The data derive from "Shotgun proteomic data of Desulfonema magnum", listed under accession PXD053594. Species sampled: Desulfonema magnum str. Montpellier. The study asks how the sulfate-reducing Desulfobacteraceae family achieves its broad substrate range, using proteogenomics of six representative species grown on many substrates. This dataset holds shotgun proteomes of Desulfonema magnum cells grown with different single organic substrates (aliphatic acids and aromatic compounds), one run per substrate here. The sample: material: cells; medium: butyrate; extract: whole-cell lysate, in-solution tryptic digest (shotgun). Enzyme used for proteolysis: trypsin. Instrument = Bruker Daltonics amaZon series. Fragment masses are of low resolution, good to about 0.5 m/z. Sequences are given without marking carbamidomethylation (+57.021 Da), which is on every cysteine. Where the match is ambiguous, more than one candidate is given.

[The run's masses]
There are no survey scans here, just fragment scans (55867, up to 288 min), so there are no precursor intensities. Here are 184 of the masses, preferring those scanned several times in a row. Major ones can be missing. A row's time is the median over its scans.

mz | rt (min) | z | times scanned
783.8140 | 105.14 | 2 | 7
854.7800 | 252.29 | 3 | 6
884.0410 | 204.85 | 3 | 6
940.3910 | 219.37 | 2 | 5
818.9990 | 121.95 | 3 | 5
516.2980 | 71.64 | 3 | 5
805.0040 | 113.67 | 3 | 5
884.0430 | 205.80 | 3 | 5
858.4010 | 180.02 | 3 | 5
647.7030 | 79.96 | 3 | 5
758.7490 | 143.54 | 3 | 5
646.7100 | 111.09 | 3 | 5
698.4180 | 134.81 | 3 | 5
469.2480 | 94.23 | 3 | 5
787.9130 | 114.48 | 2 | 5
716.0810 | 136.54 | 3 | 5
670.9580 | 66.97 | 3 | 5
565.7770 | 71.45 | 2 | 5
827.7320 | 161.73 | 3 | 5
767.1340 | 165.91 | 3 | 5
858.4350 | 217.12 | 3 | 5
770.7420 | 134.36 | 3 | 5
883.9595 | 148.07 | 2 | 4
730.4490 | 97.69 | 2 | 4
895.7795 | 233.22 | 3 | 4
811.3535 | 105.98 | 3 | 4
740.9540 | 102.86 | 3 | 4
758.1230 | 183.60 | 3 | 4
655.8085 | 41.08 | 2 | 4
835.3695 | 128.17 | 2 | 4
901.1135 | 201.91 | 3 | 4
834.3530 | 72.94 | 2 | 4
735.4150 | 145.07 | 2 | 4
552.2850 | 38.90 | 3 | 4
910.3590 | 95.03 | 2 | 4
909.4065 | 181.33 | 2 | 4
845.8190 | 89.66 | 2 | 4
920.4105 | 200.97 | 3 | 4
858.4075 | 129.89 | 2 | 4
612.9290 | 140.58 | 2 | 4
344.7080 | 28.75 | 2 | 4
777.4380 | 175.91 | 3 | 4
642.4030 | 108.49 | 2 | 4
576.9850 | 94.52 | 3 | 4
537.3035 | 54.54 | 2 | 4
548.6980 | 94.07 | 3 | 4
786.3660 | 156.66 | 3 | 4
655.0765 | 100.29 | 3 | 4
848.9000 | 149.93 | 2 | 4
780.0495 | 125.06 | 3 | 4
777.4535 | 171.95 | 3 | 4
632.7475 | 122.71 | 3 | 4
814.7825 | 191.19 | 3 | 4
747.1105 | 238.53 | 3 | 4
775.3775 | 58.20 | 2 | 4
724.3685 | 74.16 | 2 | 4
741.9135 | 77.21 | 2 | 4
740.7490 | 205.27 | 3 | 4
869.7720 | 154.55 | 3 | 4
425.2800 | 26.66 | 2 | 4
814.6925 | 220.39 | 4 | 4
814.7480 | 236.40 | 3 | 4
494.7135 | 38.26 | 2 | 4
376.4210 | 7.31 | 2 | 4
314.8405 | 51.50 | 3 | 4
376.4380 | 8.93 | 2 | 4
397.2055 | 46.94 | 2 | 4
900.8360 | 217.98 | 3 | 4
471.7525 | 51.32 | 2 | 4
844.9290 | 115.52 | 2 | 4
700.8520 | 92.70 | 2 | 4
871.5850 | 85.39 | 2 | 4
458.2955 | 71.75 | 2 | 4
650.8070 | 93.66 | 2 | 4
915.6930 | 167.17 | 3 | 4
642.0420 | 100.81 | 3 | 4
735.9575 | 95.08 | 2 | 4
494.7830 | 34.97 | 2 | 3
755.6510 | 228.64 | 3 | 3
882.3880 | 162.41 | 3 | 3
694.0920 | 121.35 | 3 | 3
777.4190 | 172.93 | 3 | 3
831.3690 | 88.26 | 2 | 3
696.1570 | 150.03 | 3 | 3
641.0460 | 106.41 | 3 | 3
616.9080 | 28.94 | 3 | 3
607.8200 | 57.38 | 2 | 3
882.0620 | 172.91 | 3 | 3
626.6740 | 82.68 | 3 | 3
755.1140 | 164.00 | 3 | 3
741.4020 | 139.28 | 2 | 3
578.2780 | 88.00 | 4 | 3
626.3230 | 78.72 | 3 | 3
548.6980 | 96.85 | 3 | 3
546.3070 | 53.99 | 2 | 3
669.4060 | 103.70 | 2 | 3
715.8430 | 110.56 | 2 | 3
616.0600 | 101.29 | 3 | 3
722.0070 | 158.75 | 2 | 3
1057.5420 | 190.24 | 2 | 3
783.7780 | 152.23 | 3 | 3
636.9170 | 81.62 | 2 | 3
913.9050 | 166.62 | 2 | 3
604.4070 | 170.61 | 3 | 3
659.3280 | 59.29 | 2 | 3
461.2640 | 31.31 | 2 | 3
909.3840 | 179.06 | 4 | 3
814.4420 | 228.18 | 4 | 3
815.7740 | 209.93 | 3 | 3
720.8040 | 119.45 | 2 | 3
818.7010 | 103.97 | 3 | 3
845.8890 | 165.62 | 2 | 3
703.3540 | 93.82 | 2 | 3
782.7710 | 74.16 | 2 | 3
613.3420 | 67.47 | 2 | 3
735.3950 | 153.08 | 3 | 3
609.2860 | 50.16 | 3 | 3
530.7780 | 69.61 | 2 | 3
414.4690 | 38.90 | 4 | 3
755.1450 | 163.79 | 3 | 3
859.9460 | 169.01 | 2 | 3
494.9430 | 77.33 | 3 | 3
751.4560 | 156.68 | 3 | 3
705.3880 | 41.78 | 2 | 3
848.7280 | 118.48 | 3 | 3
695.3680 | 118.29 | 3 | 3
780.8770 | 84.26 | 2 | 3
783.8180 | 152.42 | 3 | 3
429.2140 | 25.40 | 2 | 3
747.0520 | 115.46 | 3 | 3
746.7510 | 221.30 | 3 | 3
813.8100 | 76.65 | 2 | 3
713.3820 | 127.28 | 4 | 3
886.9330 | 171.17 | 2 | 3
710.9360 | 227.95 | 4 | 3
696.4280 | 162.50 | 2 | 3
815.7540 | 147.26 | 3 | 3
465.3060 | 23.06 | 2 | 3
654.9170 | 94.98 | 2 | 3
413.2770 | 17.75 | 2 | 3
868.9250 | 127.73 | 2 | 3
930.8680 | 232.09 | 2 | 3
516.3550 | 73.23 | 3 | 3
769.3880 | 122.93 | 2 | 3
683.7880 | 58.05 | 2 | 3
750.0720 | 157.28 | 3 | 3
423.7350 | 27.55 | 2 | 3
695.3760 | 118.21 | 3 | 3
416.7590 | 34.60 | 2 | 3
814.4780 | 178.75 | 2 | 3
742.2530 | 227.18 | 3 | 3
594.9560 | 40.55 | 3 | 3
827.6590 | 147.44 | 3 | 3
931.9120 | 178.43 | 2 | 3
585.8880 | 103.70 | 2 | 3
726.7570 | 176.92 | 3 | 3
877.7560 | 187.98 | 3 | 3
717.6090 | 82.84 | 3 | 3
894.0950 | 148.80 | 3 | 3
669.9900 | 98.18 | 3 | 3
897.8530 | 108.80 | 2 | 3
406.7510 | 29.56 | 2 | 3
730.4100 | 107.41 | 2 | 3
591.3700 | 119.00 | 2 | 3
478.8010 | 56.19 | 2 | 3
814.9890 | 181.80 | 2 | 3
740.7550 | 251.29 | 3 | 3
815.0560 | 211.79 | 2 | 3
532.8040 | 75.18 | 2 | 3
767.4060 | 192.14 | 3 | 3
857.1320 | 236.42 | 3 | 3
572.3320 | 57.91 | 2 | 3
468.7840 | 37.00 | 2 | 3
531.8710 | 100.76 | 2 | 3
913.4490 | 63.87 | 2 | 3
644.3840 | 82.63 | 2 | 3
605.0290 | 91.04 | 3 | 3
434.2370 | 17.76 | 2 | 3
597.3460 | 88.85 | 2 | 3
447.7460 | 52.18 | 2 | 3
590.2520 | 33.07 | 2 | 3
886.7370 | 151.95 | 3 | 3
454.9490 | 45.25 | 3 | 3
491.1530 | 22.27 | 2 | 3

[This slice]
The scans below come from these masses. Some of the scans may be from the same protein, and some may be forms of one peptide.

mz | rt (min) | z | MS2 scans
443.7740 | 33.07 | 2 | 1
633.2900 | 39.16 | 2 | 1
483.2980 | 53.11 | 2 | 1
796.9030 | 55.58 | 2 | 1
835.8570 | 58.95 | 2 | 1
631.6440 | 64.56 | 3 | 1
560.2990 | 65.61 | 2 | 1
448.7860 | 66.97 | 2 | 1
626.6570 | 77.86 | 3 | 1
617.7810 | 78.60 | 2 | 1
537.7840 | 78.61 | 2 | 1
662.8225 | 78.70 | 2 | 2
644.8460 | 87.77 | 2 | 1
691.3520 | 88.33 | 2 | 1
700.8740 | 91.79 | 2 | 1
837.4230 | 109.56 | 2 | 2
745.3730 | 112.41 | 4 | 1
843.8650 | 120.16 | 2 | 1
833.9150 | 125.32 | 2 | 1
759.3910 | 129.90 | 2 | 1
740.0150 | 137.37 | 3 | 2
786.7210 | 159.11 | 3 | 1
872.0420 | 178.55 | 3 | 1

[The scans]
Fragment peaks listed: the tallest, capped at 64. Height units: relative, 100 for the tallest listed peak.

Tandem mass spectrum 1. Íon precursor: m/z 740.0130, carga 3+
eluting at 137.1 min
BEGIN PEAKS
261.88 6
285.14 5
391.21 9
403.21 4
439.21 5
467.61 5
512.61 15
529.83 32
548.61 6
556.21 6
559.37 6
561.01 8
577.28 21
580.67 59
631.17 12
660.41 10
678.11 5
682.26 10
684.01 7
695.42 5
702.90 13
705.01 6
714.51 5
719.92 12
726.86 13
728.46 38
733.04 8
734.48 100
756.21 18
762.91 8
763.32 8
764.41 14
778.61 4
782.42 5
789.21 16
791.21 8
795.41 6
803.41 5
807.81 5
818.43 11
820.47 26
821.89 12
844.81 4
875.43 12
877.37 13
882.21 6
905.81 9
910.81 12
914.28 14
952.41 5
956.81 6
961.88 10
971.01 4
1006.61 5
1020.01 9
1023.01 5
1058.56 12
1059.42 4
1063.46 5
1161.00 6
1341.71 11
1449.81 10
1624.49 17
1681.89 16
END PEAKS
Ranked matches:
  KLNNWGEDTPWNWWESR (confidence 99%)
Source protein: Formylmethanofuran dehydrogenase subunit E domain-containing protein (dnm_057640, A0A975BQA2)
Ions assigned: y3 +ESR at 391.21 | y4 +W at 577.28 | y5 +W at 763.32 | y6 +N at 877.37 | y6²⁺ at 439.21 | y7 +W at 1063.46 | y8²⁺ +P at 580.67 | y9²⁺ +T at 631.17 | b9 at 1058.56 | b9²⁺ at 529.83 | b11 +PW at 1341.71 | b12²⁺ +N at 728.46 | b14²⁺ +WW at 914.28 | y4-H2O at 559.37 | b6-H2O at 695.42 | b14-H2O²⁺ or b14-NH3²⁺ at 905.81 | b9 isotope at 1059.42

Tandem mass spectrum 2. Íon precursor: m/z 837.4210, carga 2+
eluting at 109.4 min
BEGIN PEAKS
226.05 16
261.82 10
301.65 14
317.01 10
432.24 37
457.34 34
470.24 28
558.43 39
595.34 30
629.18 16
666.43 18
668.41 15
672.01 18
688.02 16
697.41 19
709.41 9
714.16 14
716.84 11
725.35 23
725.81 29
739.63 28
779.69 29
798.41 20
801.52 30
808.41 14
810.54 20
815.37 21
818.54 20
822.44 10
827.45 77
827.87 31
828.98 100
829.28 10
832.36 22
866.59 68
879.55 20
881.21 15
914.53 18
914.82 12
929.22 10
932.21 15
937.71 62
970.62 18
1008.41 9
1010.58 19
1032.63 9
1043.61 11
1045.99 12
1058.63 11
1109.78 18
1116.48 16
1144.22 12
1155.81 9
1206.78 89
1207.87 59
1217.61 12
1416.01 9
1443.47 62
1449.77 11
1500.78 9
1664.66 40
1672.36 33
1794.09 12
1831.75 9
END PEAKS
Ranked matches:
  DDALITMLNETPGKR (confidence 95%)
Source protein: Formylmethanofuran dehydrogenase subunit E domain-containing protein (dnm_057640, A0A975BQA2)
Ions assigned: y4 at 457.34 | y5 +T at 558.43 | y7 +NE at 801.52 | y8 +L at 914.53 | y13 at 1443.47 | b6 at 629.18 | b10 at 1116.48 | b11 +T at 1217.61 | b9-NH3 at 970.62

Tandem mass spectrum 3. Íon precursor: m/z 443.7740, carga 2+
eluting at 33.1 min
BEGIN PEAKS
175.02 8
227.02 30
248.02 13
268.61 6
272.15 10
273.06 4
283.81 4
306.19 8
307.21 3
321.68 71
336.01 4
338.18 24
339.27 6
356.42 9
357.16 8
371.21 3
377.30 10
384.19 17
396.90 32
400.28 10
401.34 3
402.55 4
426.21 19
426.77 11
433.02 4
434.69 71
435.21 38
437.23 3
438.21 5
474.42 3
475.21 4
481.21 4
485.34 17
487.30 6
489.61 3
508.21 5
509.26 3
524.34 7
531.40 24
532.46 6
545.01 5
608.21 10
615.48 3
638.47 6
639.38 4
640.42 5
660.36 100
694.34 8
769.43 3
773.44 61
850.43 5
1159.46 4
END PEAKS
Ranked matches:
  ILEMKPR (confidence 99%)
Source protein: Sulfite reductase, dissimilatory-type, subunit delta (dsrD, A0A975GRV2)
Ions assigned: y1 +R at 175.02 | y2 +P at 272.15 | y3 +K at 400.28 | y4 +M at 531.40 | y5 +E at 660.36 | y6 +L at 773.44 | b2 +IL at 227.02 | b3 +E at 356.42 | b4 +M at 487.30 | b5 +K at 615.48 | y5-H2O²⁺ at 321.68 | b3-H2O at 338.18 | b6-H2O at 694.34 | p-H2O²⁺ at 434.69 | y3 isotope at 401.34 | y4 isotope at 532.46

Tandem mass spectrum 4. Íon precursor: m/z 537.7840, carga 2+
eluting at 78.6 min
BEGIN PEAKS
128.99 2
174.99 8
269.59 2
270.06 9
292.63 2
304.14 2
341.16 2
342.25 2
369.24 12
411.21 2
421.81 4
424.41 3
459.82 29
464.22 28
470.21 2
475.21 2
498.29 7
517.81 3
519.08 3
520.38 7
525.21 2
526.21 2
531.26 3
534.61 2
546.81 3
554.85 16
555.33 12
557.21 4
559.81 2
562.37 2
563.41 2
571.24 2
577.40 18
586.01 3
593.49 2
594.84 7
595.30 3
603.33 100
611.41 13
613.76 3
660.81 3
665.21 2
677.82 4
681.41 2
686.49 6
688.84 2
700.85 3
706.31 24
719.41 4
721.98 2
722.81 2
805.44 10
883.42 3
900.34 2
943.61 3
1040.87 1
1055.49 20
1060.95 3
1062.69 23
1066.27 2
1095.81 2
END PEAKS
Ranked matches:
  GVLVELCER (confidence 99%)
Source protein: Methylmalonyl-CoA epimerase (mce, A0A975BNC6)
Ions assigned: y1 +R at 174.99 | y2 +E at 304.14 | y3 +C at 464.22 | y4 +L at 577.40 | y5 +E at 706.31 | y6 +V at 805.44 | y7²⁺ +L at 459.82 | b3 +GVL at 270.06 | b4 +V at 369.24 | b5 +E at 498.29 | b6 +L at 611.41 | b8-NH3 at 883.42

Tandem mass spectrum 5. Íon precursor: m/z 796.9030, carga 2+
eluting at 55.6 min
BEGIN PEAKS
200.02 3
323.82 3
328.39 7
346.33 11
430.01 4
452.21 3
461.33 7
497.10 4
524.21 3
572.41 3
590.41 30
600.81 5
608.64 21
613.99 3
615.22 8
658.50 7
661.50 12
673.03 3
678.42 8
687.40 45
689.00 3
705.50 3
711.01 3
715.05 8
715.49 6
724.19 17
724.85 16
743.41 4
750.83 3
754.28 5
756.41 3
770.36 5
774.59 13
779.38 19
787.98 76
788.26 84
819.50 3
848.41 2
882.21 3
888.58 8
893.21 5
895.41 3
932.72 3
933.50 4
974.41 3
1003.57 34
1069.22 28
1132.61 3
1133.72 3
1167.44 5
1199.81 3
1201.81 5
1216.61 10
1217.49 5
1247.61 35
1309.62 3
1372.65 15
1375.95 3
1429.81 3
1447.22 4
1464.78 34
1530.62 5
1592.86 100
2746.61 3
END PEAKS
Ranked matches:
  GYGVFHLNDEDKAK (confidence 99%)
Source protein: Formylmethanofuran dehydrogenase subunit E domain-containing protein (dnm_057640, A0A975BQA2)
Ions assigned: y3 +KAK at 346.33 | y4 +D at 461.33 | y5 +E at 590.41 | y6 +D at 705.50 | y7 +N at 819.50 | y8 +L at 932.72 | y10 +FH at 1216.61 | y10²⁺ at 608.64 | y11²⁺ +V at 658.50 | y12 +G at 1372.65 | b5 at 524.21 | b6 +H at 661.50 | b7 +L at 774.59 | b8 +N at 888.58 | b9 +D at 1003.57 | b10 +E at 1132.61 | b11 +D at 1247.61 | b12 +K at 1375.95 | b13²⁺ +A at 724.19 | y3-H2O at 328.39 | y5-H2O at 572.41 | y10-NH3 at 1199.81 | b7-H2O at 756.41 | b11-H2O²⁺ at 615.22 | b13-NH3 at 1429.81 | b13-H2O²⁺ at 715.05 | p-H2O²⁺ at 788.26 | y10 isotope at 1217.49

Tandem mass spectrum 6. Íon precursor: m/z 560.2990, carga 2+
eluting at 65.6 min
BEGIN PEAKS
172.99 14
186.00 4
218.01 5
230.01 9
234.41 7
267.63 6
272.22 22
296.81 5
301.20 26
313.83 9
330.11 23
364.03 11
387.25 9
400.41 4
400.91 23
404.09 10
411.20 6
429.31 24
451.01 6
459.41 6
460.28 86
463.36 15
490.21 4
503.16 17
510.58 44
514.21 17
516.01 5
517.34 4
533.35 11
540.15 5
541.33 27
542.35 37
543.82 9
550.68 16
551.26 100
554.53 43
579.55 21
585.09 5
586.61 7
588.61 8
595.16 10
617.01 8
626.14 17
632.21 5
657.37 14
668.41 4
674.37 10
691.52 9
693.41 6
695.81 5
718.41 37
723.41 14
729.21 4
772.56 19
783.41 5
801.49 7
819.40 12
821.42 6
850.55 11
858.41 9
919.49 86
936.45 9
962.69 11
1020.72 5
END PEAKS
Ranked matches:
  VTFDVEQGPK (confidence 99%)
Source protein: Major cold shock protein (cspA4, A0A975GVI8)
Ions assigned: y3 +GPK at 301.20 | y4 +Q at 429.31 | y6 +VE at 657.37 | y7 +D at 772.56 | y8 +F at 919.49 | y8²⁺ at 460.28 | y9²⁺ +T at 510.58 | b4 at 463.36 | b7 +VEQ at 819.40 | y4-H2O at 411.20 | y5-NH3 at 541.33 | b7-H2O at 801.49 | b8-H2O at 858.41 | p-H2O²⁺ at 551.26

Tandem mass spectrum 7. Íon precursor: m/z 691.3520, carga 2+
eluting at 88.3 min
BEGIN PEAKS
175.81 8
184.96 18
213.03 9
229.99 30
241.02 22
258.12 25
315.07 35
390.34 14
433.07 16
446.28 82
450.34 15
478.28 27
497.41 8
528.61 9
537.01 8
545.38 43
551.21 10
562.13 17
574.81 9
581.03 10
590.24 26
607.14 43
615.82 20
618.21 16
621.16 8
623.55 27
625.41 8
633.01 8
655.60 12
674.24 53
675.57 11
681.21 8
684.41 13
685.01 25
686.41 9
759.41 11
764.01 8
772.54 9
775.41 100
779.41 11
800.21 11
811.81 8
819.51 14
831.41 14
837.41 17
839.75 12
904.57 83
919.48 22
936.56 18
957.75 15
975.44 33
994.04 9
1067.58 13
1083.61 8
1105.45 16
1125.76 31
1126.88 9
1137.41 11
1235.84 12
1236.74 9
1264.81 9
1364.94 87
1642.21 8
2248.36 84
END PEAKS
Ranked matches:
  WAGYETEVGEIK (confidence 98%)
Source protein: Ketose-bisphosphate aldolase family protein (dnm_063300, A0A975GQU4)
Ions assigned: y4 at 446.28 | y5 +V at 545.38 | y6 +E at 674.24 | y7 +T at 775.41 | y8 +E at 904.57 | y9 +Y at 1067.58 | b2 +WA at 258.12 | b3 +G at 315.07 | b4 +Y at 478.28 | b5 +E at 607.14 | b7 +TE at 837.41 | b8 +V at 936.56 | b7-H2O at 819.51 | b9-H2O at 975.44 | a2 at 229.99 | a4 at 450.34

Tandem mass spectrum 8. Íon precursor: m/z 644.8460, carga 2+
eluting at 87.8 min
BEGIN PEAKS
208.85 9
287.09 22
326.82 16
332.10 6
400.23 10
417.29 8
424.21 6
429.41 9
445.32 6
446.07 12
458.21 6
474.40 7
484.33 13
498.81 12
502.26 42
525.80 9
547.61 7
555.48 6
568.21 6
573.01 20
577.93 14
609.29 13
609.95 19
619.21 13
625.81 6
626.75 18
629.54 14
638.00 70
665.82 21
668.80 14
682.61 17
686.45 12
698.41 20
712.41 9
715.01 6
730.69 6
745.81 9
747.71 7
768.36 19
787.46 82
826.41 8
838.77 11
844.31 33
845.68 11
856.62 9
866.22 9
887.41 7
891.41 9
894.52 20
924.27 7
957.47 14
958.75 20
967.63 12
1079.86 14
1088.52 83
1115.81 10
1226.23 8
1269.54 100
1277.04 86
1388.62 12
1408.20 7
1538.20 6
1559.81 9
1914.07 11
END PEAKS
Ranked matches:
  TVMIGPSTPMVR (confidence 99%)
Source protein: Heavy-metal chelation domain-containing protein, DUF4213 domain-containing (dnm_072870, A0A975BTA3)
Ions assigned: y7 at 787.46 | y8 +G at 844.31 | y9 +I at 957.47 | y10 +M at 1088.52 | b3 +TVM at 332.10 | b4 +I at 445.32 | b7 +GPS at 686.45 | y8-H2O at 826.41 | a4 at 417.29 | a5 at 474.40 | b5-H2O or y4-H2O at 484.33 | y4 or b5 at 502.26

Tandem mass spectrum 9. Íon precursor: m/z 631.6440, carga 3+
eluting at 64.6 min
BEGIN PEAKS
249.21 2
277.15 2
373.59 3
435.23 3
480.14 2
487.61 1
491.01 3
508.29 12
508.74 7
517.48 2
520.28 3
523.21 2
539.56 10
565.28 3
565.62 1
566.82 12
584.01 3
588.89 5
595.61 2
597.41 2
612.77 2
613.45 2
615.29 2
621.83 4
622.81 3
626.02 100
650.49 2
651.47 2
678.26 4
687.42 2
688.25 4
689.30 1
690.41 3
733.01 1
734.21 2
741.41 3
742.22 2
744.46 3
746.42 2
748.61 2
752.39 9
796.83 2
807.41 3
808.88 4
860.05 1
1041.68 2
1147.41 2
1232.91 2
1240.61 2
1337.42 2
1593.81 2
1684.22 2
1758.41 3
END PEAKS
Ranked matches:
  EFIKDEDRNPEFPTR (confidence 99%)
Source protein: Redox complex linked to DsrAB, iron-sulfur binding subunit (dsrO, A0A975GKP3)
Ions assigned: y4 at 520.28 | y11²⁺ at 688.25 | y13²⁺ +IK at 808.88 | y13³⁺ at 539.56 | y14³⁺ +F at 588.89 | b2 +EF at 277.15 | y10-H2O²⁺ at 621.83 | b5-H2O at 615.29 | b8-H2O²⁺ at 508.29 | b9-H2O²⁺ at 565.28 | b11-H2O²⁺ at 678.26 | p-H2O³⁺ at 626.02

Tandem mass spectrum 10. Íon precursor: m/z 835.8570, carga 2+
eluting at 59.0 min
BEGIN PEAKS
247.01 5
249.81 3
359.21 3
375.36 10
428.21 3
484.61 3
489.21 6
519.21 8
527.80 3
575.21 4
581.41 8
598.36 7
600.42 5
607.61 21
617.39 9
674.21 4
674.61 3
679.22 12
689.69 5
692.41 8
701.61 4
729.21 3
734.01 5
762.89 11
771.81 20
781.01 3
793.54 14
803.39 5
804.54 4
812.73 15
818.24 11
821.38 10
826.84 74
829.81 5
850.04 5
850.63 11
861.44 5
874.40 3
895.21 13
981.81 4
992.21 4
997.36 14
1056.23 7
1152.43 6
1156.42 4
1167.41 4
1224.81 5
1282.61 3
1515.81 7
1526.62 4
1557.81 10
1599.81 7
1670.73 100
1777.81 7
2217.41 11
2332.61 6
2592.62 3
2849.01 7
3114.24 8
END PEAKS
Ranked matches:
  KMDELGFGNCTNER (confidence 99%)
Source protein: succinate dehydrogenase (sdhB1, A0A975GP49)
Ions assigned: y4 at 519.21 | y5 +C at 679.22 | y6 +N at 793.54 | y7 +G at 850.63 | y8 +F at 997.36 | y9²⁺ +G at 527.80 | y10 +L at 1167.41 | y13²⁺ +MDE at 771.81 | b3 +KMD at 375.36 | b5 +EL at 617.39 | b6 +G at 674.21 | b7 +F at 821.38 | b10 +GNC at 1152.43 | y10-H2O²⁺ at 575.21 | y13-H2O²⁺ at 762.89 | b5-NH3 at 600.42 | b7-H2O at 803.39 | b8-NH3 at 861.44 | p-H2O²⁺ at 826.84

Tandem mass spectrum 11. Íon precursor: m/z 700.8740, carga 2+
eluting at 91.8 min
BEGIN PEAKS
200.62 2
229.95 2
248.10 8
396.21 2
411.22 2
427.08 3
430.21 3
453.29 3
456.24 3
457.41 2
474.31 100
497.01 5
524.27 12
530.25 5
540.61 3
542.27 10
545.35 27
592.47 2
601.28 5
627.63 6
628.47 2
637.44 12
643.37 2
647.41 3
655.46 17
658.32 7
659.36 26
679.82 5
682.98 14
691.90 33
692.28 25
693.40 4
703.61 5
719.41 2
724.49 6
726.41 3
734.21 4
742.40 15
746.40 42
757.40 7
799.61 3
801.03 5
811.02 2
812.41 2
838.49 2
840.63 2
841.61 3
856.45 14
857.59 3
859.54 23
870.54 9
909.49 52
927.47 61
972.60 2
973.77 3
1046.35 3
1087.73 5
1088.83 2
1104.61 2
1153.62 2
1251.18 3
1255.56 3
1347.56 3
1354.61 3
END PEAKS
Ranked matches:
  EAIDILSNAPETK (confidence 99%)
Source protein: Formylmethanofuran dehydrogenase subunit E domain-containing protein (dnm_057640, A0A975BQA2)
Ions assigned: y2 +TK at 248.10 | y4 +PE at 474.31 | y5 +A at 545.35 | y6 +N at 659.36 | y7 +S at 746.40 | y8 +L at 859.54 | y8²⁺ at 430.21 | y9 +I at 972.60 | y10 +D at 1087.73 | b5 at 542.27 | b6 +L at 655.46 | b7 +S at 742.40 | b8 +N at 856.45 | b9 +A at 927.47 | b11 +PE at 1153.62 | y4-H2O at 456.24 | y8-H2O at 841.61 | b4-H2O at 411.22 | b5-H2O at 524.27 | b6-H2O at 637.44 | b7-H2O at 724.49 | b8-H2O at 838.49 | b9-H2O at 909.49 | p-H2O²⁺ at 691.90 | b8 isotope at 857.59 | y10 isotope at 1088.83

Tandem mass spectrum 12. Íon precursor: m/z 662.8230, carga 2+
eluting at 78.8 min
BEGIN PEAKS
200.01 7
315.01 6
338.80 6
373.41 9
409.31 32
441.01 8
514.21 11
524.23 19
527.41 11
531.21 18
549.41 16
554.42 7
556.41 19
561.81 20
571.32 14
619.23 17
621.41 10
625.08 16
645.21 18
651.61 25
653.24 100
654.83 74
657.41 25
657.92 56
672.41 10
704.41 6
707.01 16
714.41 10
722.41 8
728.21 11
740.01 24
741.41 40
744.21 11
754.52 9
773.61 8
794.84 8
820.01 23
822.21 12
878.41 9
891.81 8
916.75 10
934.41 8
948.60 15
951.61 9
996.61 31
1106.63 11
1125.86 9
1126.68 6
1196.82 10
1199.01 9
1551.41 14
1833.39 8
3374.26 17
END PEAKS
Ranked matches:
  KAELEVMDSFR (confidence 99%)
Source protein: Heavy-metal chelation domain-containing protein, DUF4213 domain-containing (dnm_072870, A0A975BTA3)
Ions assigned: y3 +SFR at 409.31 | y4 +D at 524.23 | y6 +VM at 754.52 | y8 +LE at 996.61 | y10 +AE at 1196.82 | b2 +KA at 200.01 | b5 +ELE at 571.32 | b8 +VMD at 916.75

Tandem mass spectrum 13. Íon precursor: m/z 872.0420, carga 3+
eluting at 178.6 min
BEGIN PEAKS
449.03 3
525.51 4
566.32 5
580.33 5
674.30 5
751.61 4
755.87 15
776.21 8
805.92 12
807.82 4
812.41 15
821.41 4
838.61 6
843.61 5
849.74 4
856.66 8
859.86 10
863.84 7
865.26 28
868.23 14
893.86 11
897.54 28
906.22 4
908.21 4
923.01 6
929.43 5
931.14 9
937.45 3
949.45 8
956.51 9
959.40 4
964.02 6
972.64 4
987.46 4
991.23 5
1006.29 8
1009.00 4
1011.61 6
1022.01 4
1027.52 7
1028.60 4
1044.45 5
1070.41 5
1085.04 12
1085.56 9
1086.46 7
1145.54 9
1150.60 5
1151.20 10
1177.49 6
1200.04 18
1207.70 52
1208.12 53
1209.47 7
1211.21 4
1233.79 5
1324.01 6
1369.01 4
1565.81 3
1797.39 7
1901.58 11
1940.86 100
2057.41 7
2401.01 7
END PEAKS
Ranked matches:
  TVNMDIFGLIENMSGFSCPHCGK (confidence 90%)
Source protein: Iron-sulfur cluster carrier protein (dnm_053950, A0A975BPR7)
Ions assigned: y9²⁺ at 525.51 | y13²⁺ at 755.87 | y16²⁺ +GLI at 897.54 | y17 +F at 1940.86 | y18²⁺ +I at 1027.52 | y19²⁺ +D at 1085.04 | y20²⁺ +M at 1150.60 | y21²⁺ +N at 1207.70 | y22³⁺ +V at 838.61 | b7 at 821.41 | b11 at 1233.79 | b14 +NMS at 1565.81 | b18²⁺ at 1009.00 | y5-H2O at 580.33 | y15-H2O²⁺ at 859.86

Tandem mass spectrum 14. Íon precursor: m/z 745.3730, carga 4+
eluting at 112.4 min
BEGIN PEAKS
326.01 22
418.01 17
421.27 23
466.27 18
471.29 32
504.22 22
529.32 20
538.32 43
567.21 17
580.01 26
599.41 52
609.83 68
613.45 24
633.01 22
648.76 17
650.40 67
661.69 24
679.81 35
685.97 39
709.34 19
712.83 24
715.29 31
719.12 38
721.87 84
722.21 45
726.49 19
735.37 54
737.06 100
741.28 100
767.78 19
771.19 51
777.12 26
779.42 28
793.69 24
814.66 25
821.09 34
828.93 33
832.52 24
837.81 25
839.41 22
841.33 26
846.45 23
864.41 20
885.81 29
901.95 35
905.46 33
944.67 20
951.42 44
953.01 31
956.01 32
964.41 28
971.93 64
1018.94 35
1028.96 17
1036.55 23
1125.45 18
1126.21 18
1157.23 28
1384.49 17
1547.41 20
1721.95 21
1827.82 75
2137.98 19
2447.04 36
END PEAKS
Ranked matches:
  KGFGFIEQEDGNDVFVHHSAINASGFR (confidence 98%)
Source protein: Major cold shock protein (cspA4, A0A975GVI8)
Ions assigned: y4 at 466.27 | y13²⁺ at 721.87 | y15²⁺ +DV at 828.93 | y16²⁺ +N at 885.81 | y17 +G at 1827.82 | y18²⁺ +D at 971.93 | b6 at 650.40 | b7 +E at 779.42 | b12²⁺ at 661.69 | b13²⁺ +D at 719.12 | b18²⁺ at 1028.96 | b19³⁺ +S at 715.29 | y13-H2O²⁺ at 712.83 | b6²⁺ or y6²⁺ at 326.01 | y12²⁺ or y18³⁺ at 648.76 | y14²⁺ or y21-H2O³⁺ at 771.19 | y21³⁺ or b21³⁺ at 777.12 | y9-NH3 or y17-H2O²⁺ at 905.46 | b9 or y19²⁺ at 1036.55

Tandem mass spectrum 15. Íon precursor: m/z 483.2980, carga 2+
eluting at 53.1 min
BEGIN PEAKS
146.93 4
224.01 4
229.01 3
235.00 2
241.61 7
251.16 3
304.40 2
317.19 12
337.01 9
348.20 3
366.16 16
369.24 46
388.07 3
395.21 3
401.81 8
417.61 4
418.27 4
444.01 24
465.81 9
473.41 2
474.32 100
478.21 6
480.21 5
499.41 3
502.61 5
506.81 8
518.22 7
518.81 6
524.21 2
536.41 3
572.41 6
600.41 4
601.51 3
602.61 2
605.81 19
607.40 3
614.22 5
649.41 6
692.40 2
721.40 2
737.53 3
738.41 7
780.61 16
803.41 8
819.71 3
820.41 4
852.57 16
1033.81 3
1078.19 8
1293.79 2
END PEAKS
Ranked matches:
  IDHLGIAVK (confidence 98%)
Source protein: Methylmalonyl-CoA epimerase (mce, A0A975BNC6)
Ions assigned: y3 +AVK at 317.19 | y6 +LGI at 600.41 | y7 +H at 737.53 | y7²⁺ at 369.24 | y8 +D at 852.57 | b3 +IDH at 366.16 | b5 +LG at 536.41 | b6 +I at 649.41 | b3-H2O at 348.20 | b5-H2O at 518.22 | a7 at 692.40 | p-H2O²⁺ at 474.32

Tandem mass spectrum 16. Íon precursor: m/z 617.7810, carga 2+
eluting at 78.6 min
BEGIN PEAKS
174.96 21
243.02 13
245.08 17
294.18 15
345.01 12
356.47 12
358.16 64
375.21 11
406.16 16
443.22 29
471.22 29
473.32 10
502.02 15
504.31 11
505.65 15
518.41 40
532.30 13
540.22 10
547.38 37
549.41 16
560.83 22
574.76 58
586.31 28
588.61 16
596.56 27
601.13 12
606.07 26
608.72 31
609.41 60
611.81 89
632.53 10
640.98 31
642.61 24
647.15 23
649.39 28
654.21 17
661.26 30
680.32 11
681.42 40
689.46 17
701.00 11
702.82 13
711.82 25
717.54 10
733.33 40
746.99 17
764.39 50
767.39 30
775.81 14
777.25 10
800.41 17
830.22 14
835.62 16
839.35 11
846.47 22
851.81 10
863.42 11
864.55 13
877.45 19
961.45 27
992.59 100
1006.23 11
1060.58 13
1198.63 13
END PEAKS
Ranked matches:
  IEDIDMEDVR (confidence 99%)
Source protein: Thioredoxin family protein (dnm_065550, A0A975GR18)
Ions assigned: y4 at 518.41 | y5 +M at 649.39 | y6 +D at 764.39 | y7 +I at 877.45 | y8 +D at 992.59 | b3 +IED at 358.16 | b4 +I at 471.22 | b5 +D at 586.31 | b7 +ME at 846.47 | b8 +D at 961.45 | b9 +V at 1060.58 | a4 at 443.22 | p-H2O²⁺ at 608.72

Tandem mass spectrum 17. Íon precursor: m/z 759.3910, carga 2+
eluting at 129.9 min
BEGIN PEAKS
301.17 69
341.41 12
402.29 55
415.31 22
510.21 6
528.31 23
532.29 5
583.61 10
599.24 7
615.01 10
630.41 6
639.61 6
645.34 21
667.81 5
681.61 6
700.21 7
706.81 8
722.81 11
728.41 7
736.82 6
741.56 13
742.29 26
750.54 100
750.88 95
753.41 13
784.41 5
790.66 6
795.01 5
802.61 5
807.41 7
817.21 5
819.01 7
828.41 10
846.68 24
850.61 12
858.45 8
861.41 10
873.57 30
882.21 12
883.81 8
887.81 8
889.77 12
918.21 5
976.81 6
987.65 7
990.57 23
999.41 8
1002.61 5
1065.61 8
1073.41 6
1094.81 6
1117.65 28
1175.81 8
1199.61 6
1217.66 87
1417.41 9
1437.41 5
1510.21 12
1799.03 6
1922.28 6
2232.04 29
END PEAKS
Compared with scan 2, this peptide measures about 156.06 Da lighter. Recurring here: scan 2's b11. Shifted by that mass: that scan's y4 to 301.17 (y3 here), y5 to 402.29 (y4 here), y7 to 645.34 (y6 here).
Ranked matches:
  DDALITMLNETPGK (confidence 99%)
Source protein: Formylmethanofuran dehydrogenase subunit E domain-containing protein (dnm_057640, A0A975BQA2)
Ions assigned: y3 +PGK at 301.17 | y4 +T at 402.29 | y6 +NE at 645.34 | y8 +ML at 889.77 | y9 +T at 990.57 | b4 at 415.31 | b5 +I at 528.31 | b8 +TML at 873.57 | b9 +N at 987.65 | b11 +ET at 1217.66 | y7-NH3 at 741.56 | b5-H2O at 510.21 | b7-H2O at 742.29 | p-H2O²⁺ at 750.54

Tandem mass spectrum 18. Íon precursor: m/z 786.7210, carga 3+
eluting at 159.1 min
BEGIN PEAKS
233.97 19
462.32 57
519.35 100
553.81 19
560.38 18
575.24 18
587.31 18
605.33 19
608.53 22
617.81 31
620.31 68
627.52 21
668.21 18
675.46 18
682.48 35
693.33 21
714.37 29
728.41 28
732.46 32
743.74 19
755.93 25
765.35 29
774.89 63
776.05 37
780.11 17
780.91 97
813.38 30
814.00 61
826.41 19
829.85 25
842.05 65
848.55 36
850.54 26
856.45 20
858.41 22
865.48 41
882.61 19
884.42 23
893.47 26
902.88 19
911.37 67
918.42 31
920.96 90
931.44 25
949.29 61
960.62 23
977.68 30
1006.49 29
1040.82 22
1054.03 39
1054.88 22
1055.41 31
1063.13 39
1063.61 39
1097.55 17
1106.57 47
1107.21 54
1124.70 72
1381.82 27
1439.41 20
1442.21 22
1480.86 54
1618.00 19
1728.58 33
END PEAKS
Ranked matches:
  EQKPYINVDFFEDLTGDISK (confidence 99%)
Source protein: HTH domain-containing protein, Cro/C1-type (dnm_037060, A0A975GNE3)
Ions assigned: y2 +SK at 233.97 | y4 +DI at 462.32 | y5 +G at 519.35 | y6 +T at 620.31 | y8 +DL at 848.55 | y9 +E at 977.68 | y10 +F at 1124.70 | b10²⁺ at 617.81 | b11 +F at 1381.82 | b12²⁺ +E at 755.93 | b13²⁺ +D at 813.38 | b16²⁺ +LTG at 949.29 | b17²⁺ +D at 1006.49 | b18²⁺ +I at 1063.13 | b19²⁺ +S at 1106.57 | y9-NH3 at 960.62 | y10-H2O²⁺ at 553.81 | y11-H2O²⁺ at 627.52 | b7-NH3 at 856.45 | b11-H2O²⁺ at 682.48 | b18-H2O²⁺ at 1054.03 | b19-H2O²⁺ at 1097.55 | y13²⁺ or y19³⁺ at 743.74 | p-H2O³⁺ at 780.91

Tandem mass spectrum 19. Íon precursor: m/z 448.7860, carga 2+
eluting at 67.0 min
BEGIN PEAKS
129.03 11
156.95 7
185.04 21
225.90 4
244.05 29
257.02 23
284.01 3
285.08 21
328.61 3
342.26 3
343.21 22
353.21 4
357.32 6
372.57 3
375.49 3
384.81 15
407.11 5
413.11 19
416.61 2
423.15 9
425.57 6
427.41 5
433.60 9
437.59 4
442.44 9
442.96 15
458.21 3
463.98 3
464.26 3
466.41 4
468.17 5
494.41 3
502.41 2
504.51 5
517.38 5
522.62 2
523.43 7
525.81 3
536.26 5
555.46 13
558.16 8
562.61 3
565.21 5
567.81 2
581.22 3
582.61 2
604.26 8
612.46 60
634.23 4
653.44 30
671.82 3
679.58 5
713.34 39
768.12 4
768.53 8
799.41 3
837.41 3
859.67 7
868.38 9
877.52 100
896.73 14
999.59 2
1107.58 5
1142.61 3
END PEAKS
Ranked matches:
  GAGVGLVVPK (confidence 99%)
Source protein: Glycine betaine/proline betaine transport system, substrate-binding protein (dnm_029830, A0A975BK36)
Ions assigned: y2 +PK at 244.05 | y3 +V at 343.21 | y4 +V at 442.44 | y5 +L at 555.46 | y6 +G at 612.46 | y8 +GV at 768.53 | y8²⁺ at 384.81 | b2 +GA at 129.03 | b4 +GV at 285.08 | b5 +G at 342.26 | b8 +LVV at 653.44 | b7-H2O at 536.26 | a4 at 257.02

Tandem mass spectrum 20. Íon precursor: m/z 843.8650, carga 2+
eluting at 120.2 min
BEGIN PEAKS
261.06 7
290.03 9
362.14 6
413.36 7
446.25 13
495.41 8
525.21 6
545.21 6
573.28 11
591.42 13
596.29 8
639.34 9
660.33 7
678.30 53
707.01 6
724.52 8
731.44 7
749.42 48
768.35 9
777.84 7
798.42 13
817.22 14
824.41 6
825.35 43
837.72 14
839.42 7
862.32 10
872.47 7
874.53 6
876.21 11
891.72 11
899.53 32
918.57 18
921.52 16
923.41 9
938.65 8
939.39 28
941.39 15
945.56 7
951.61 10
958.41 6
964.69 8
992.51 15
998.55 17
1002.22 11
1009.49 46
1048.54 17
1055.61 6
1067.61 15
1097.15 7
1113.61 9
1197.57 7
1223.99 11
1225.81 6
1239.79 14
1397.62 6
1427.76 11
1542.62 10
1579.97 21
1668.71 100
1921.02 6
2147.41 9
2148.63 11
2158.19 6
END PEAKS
Ranked matches:
  TEIFEELGEDYADR (confidence 90%)
Source protein: Polyribonucleotide nucleotidyltransferase (pnp, A0A975BX34)
Ions assigned: y2 +DR at 290.03 | y5 +DYA at 639.34 | y6 +E at 768.35 | y7 +G at 825.35 | y7²⁺ at 413.36 | y8 +L at 938.65 | y9 +E at 1067.61 | b6 at 749.42 | b7 +L at 862.32 | b9 +GE at 1048.54 | b12 +DYA at 1397.62 | y8-NH3 at 921.52 | b6-H2O at 731.44

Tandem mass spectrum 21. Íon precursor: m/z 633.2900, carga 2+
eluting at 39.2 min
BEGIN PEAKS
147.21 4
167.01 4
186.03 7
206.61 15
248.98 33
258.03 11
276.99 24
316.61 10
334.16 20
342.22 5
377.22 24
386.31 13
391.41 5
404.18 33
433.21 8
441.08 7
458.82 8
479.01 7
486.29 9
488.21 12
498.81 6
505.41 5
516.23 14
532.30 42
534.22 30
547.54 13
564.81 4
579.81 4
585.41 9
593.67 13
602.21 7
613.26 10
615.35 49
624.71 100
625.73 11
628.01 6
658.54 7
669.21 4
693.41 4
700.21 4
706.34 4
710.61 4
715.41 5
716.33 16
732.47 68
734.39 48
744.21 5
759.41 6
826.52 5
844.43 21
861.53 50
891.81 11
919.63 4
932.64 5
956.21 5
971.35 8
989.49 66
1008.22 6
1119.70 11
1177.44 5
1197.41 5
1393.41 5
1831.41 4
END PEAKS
Ranked matches:
  FEGAETVQEQK (confidence 99%)
Source protein: Methylmalonyl-CoA epimerase (mce, A0A975BNC6)
Ions assigned: y1 +K at 147.21 | y3 +EQ at 404.18 | y4 +Q at 532.30 | y5²⁺ +V at 316.61 | y6 +T at 732.47 | y7 +E at 861.53 | y8 +A at 932.64 | y9 +G at 989.49 | b2 +FE at 276.99 | b3 +G at 334.16 | b5 +AE at 534.22 | b7 +TV at 734.39 | b10 +QEQ at 1119.70 | y3-H2O at 386.31 | y5-H2O at 613.26 | y6-NH3 at 715.41 | y9-H2O²⁺ at 486.29 | b5-H2O at 516.23 | b7-H2O at 716.33 | a2 at 248.98 | a4 at 377.22 | a7 at 706.34 | b8-H2O or y7-NH3 at 844.43 | p-H2O²⁺ at 624.71

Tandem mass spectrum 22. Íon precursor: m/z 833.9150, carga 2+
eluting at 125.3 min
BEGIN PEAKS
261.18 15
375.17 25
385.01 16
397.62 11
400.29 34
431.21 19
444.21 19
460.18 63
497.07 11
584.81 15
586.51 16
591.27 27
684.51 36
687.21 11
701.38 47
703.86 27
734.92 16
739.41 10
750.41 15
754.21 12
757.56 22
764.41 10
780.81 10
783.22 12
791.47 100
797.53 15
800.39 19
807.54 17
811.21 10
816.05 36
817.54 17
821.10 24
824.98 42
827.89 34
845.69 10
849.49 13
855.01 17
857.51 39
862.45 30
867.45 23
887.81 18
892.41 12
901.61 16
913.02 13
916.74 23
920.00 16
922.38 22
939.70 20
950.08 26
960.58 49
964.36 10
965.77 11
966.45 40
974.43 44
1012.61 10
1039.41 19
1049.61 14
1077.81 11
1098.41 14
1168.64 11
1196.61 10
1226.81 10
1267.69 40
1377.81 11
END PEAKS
Ranked matches:
  SGADIFLYVDGEPAGR (confidence 90%)
Source protein: Concanavalin A-like lectin/glucanases domain-containing protein (dnm_052550, A0A975GPV4)
Ions assigned: y4 at 400.29 | y7 +DGE at 701.38 | y8 +V at 800.39 | b5 at 444.21 | b6 +F at 591.27 | b8 +LY at 867.45 | b9 +V at 966.45 | b12 +DGE at 1267.69 | b8-H2O at 849.49 | p-H2O²⁺ at 824.98

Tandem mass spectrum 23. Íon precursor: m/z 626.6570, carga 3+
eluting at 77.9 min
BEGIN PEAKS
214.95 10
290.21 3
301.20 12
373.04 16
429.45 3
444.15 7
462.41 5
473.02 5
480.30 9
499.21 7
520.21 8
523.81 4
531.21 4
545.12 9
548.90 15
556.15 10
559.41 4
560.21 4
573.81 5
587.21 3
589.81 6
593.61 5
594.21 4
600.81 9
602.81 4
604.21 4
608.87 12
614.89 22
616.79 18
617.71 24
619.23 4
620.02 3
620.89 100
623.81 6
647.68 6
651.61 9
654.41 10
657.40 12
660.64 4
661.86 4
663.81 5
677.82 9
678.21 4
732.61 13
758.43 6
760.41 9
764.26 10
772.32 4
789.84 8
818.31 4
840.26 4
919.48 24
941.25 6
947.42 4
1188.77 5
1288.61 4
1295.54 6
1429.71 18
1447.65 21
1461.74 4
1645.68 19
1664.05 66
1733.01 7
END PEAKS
Against scan 6, the neutral mass is about 758.37 Da heavier. The peaks in common include scan 6's y3, y4, y6, y7 and y8.
Ranked matches:
  TLSEGDRVTFDVEQGPK (confidence 99%)
Source protein: Major cold shock protein (cspA4, A0A975GVI8)
Ions assigned: y3 +GPK at 301.20 | y4 +Q at 429.45 | y6 +VE at 657.40 | y7 +D at 772.32 | y8 +F at 919.48 | y10²⁺ +VT at 560.21 | y13 +GDR at 1447.65 | y15 +SE at 1664.05 | b9²⁺ at 480.30 | y13-H2O at 1429.71 | b2 or y4²⁺ at 214.95 | p-H2O³⁺ at 620.89

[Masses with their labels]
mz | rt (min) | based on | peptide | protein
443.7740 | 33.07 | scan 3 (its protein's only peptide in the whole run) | ILEMKPR | dsrD (rests on one peptide)
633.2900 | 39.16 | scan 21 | FEGAETVQEQK | mce
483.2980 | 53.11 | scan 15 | IDHLGIAVK | mce
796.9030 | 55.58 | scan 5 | GYGVFHLNDEDKAK | Formylmethanofuran dehydrogenase subunit E domain-containing protein (A0A975BQA2)
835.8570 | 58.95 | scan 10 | KMDELGFGNCTNER | sdhB1
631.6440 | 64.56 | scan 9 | EFIKDEDRNPEFPTR | dsrO
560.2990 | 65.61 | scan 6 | VTFDVEQGPK | cspA4
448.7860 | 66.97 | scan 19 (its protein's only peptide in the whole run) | GAGVGLVVPK | Glycine betaine/proline betaine transport system, substrate-binding protein (A0A975BK36) (rests on one peptide)
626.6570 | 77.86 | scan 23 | TLSEGDRVTFDVEQGPK | cspA4
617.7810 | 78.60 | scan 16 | IEDIDMEDVR | Thioredoxin family protein (A0A975GR18)
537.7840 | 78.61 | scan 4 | GVLVELCER | mce
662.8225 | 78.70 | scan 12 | KAELEVMDSFR | Heavy-metal chelation domain-containing protein, DUF4213 domain-containing (A0A975BTA3)
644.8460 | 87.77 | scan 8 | TVMIGPSTPMVR | Heavy-metal chelation domain-containing protein, DUF4213 domain-containing (A0A975BTA3)
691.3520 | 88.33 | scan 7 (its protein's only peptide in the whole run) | WAGYETEVGEIK | Ketose-bisphosphate aldolase family protein (A0A975GQU4) (rests on one peptide)
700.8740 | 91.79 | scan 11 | EAIDILSNAPETK | Formylmethanofuran dehydrogenase subunit E domain-containing protein (A0A975BQA2)
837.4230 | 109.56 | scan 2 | DDALITMLNETPGKR | Formylmethanofuran dehydrogenase subunit E domain-containing protein (A0A975BQA2)
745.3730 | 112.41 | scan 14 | KGFGFIEQEDGNDVFVHHSAINASGFR | cspA4
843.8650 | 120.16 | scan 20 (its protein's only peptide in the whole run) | TEIFEELGEDYADR | pnp (rests on one peptide)
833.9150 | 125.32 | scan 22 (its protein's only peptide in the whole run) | SGADIFLYVDGEPAGR | Concanavalin A-like lectin/glucanases domain-containing protein (A0A975GPV4) (rests on one peptide)
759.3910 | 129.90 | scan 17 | DDALITMLNETPGK | Formylmethanofuran dehydrogenase subunit E domain-containing protein (A0A975BQA2)
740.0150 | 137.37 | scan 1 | KLNNWGEDTPWNWWESR | Formylmethanofuran dehydrogenase subunit E domain-containing protein (A0A975BQA2)
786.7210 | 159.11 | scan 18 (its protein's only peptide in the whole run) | EQKPYINVDFFEDLTGDISK | HTH domain-containing protein, Cro/C1-type (A0A975GNE3) (rests on one peptide)
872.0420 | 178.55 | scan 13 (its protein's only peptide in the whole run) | TVNMDIFGLIENMSGFSCPHCGK | Iron-sulfur cluster carrier protein (A0A975BPR7) (rests on one peptide)

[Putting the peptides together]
- Scans 1, 2, 5, 11 and 17: 5 peptides of Formylmethanofuran dehydrogenase subunit E domain-containing protein (dnm_057640, A0A975BQA2). These scans cover residues 54-66, 256-284 and 322-338 of its 398 residues.
- Scans 4, 15 and 21: 3 peptides of Methylmalonyl-CoA epimerase (mce, A0A975BNC6). These scans cover residues 6-14, 31-41 and 125-133 of its 133 residues.
- Scans 6, 14 and 23: 3 peptides of Major cold shock protein (cspA4, A0A975GVI8). These scans cover residues 13-56 of its 66 residues.
- Scans 8 and 12: 2 peptides of Heavy-metal chelation domain-containing protein, DUF4213 domain-containing (dnm_072870, A0A975BTA3). These scans cover residues 137-147 and 191-202 of its 249 residues.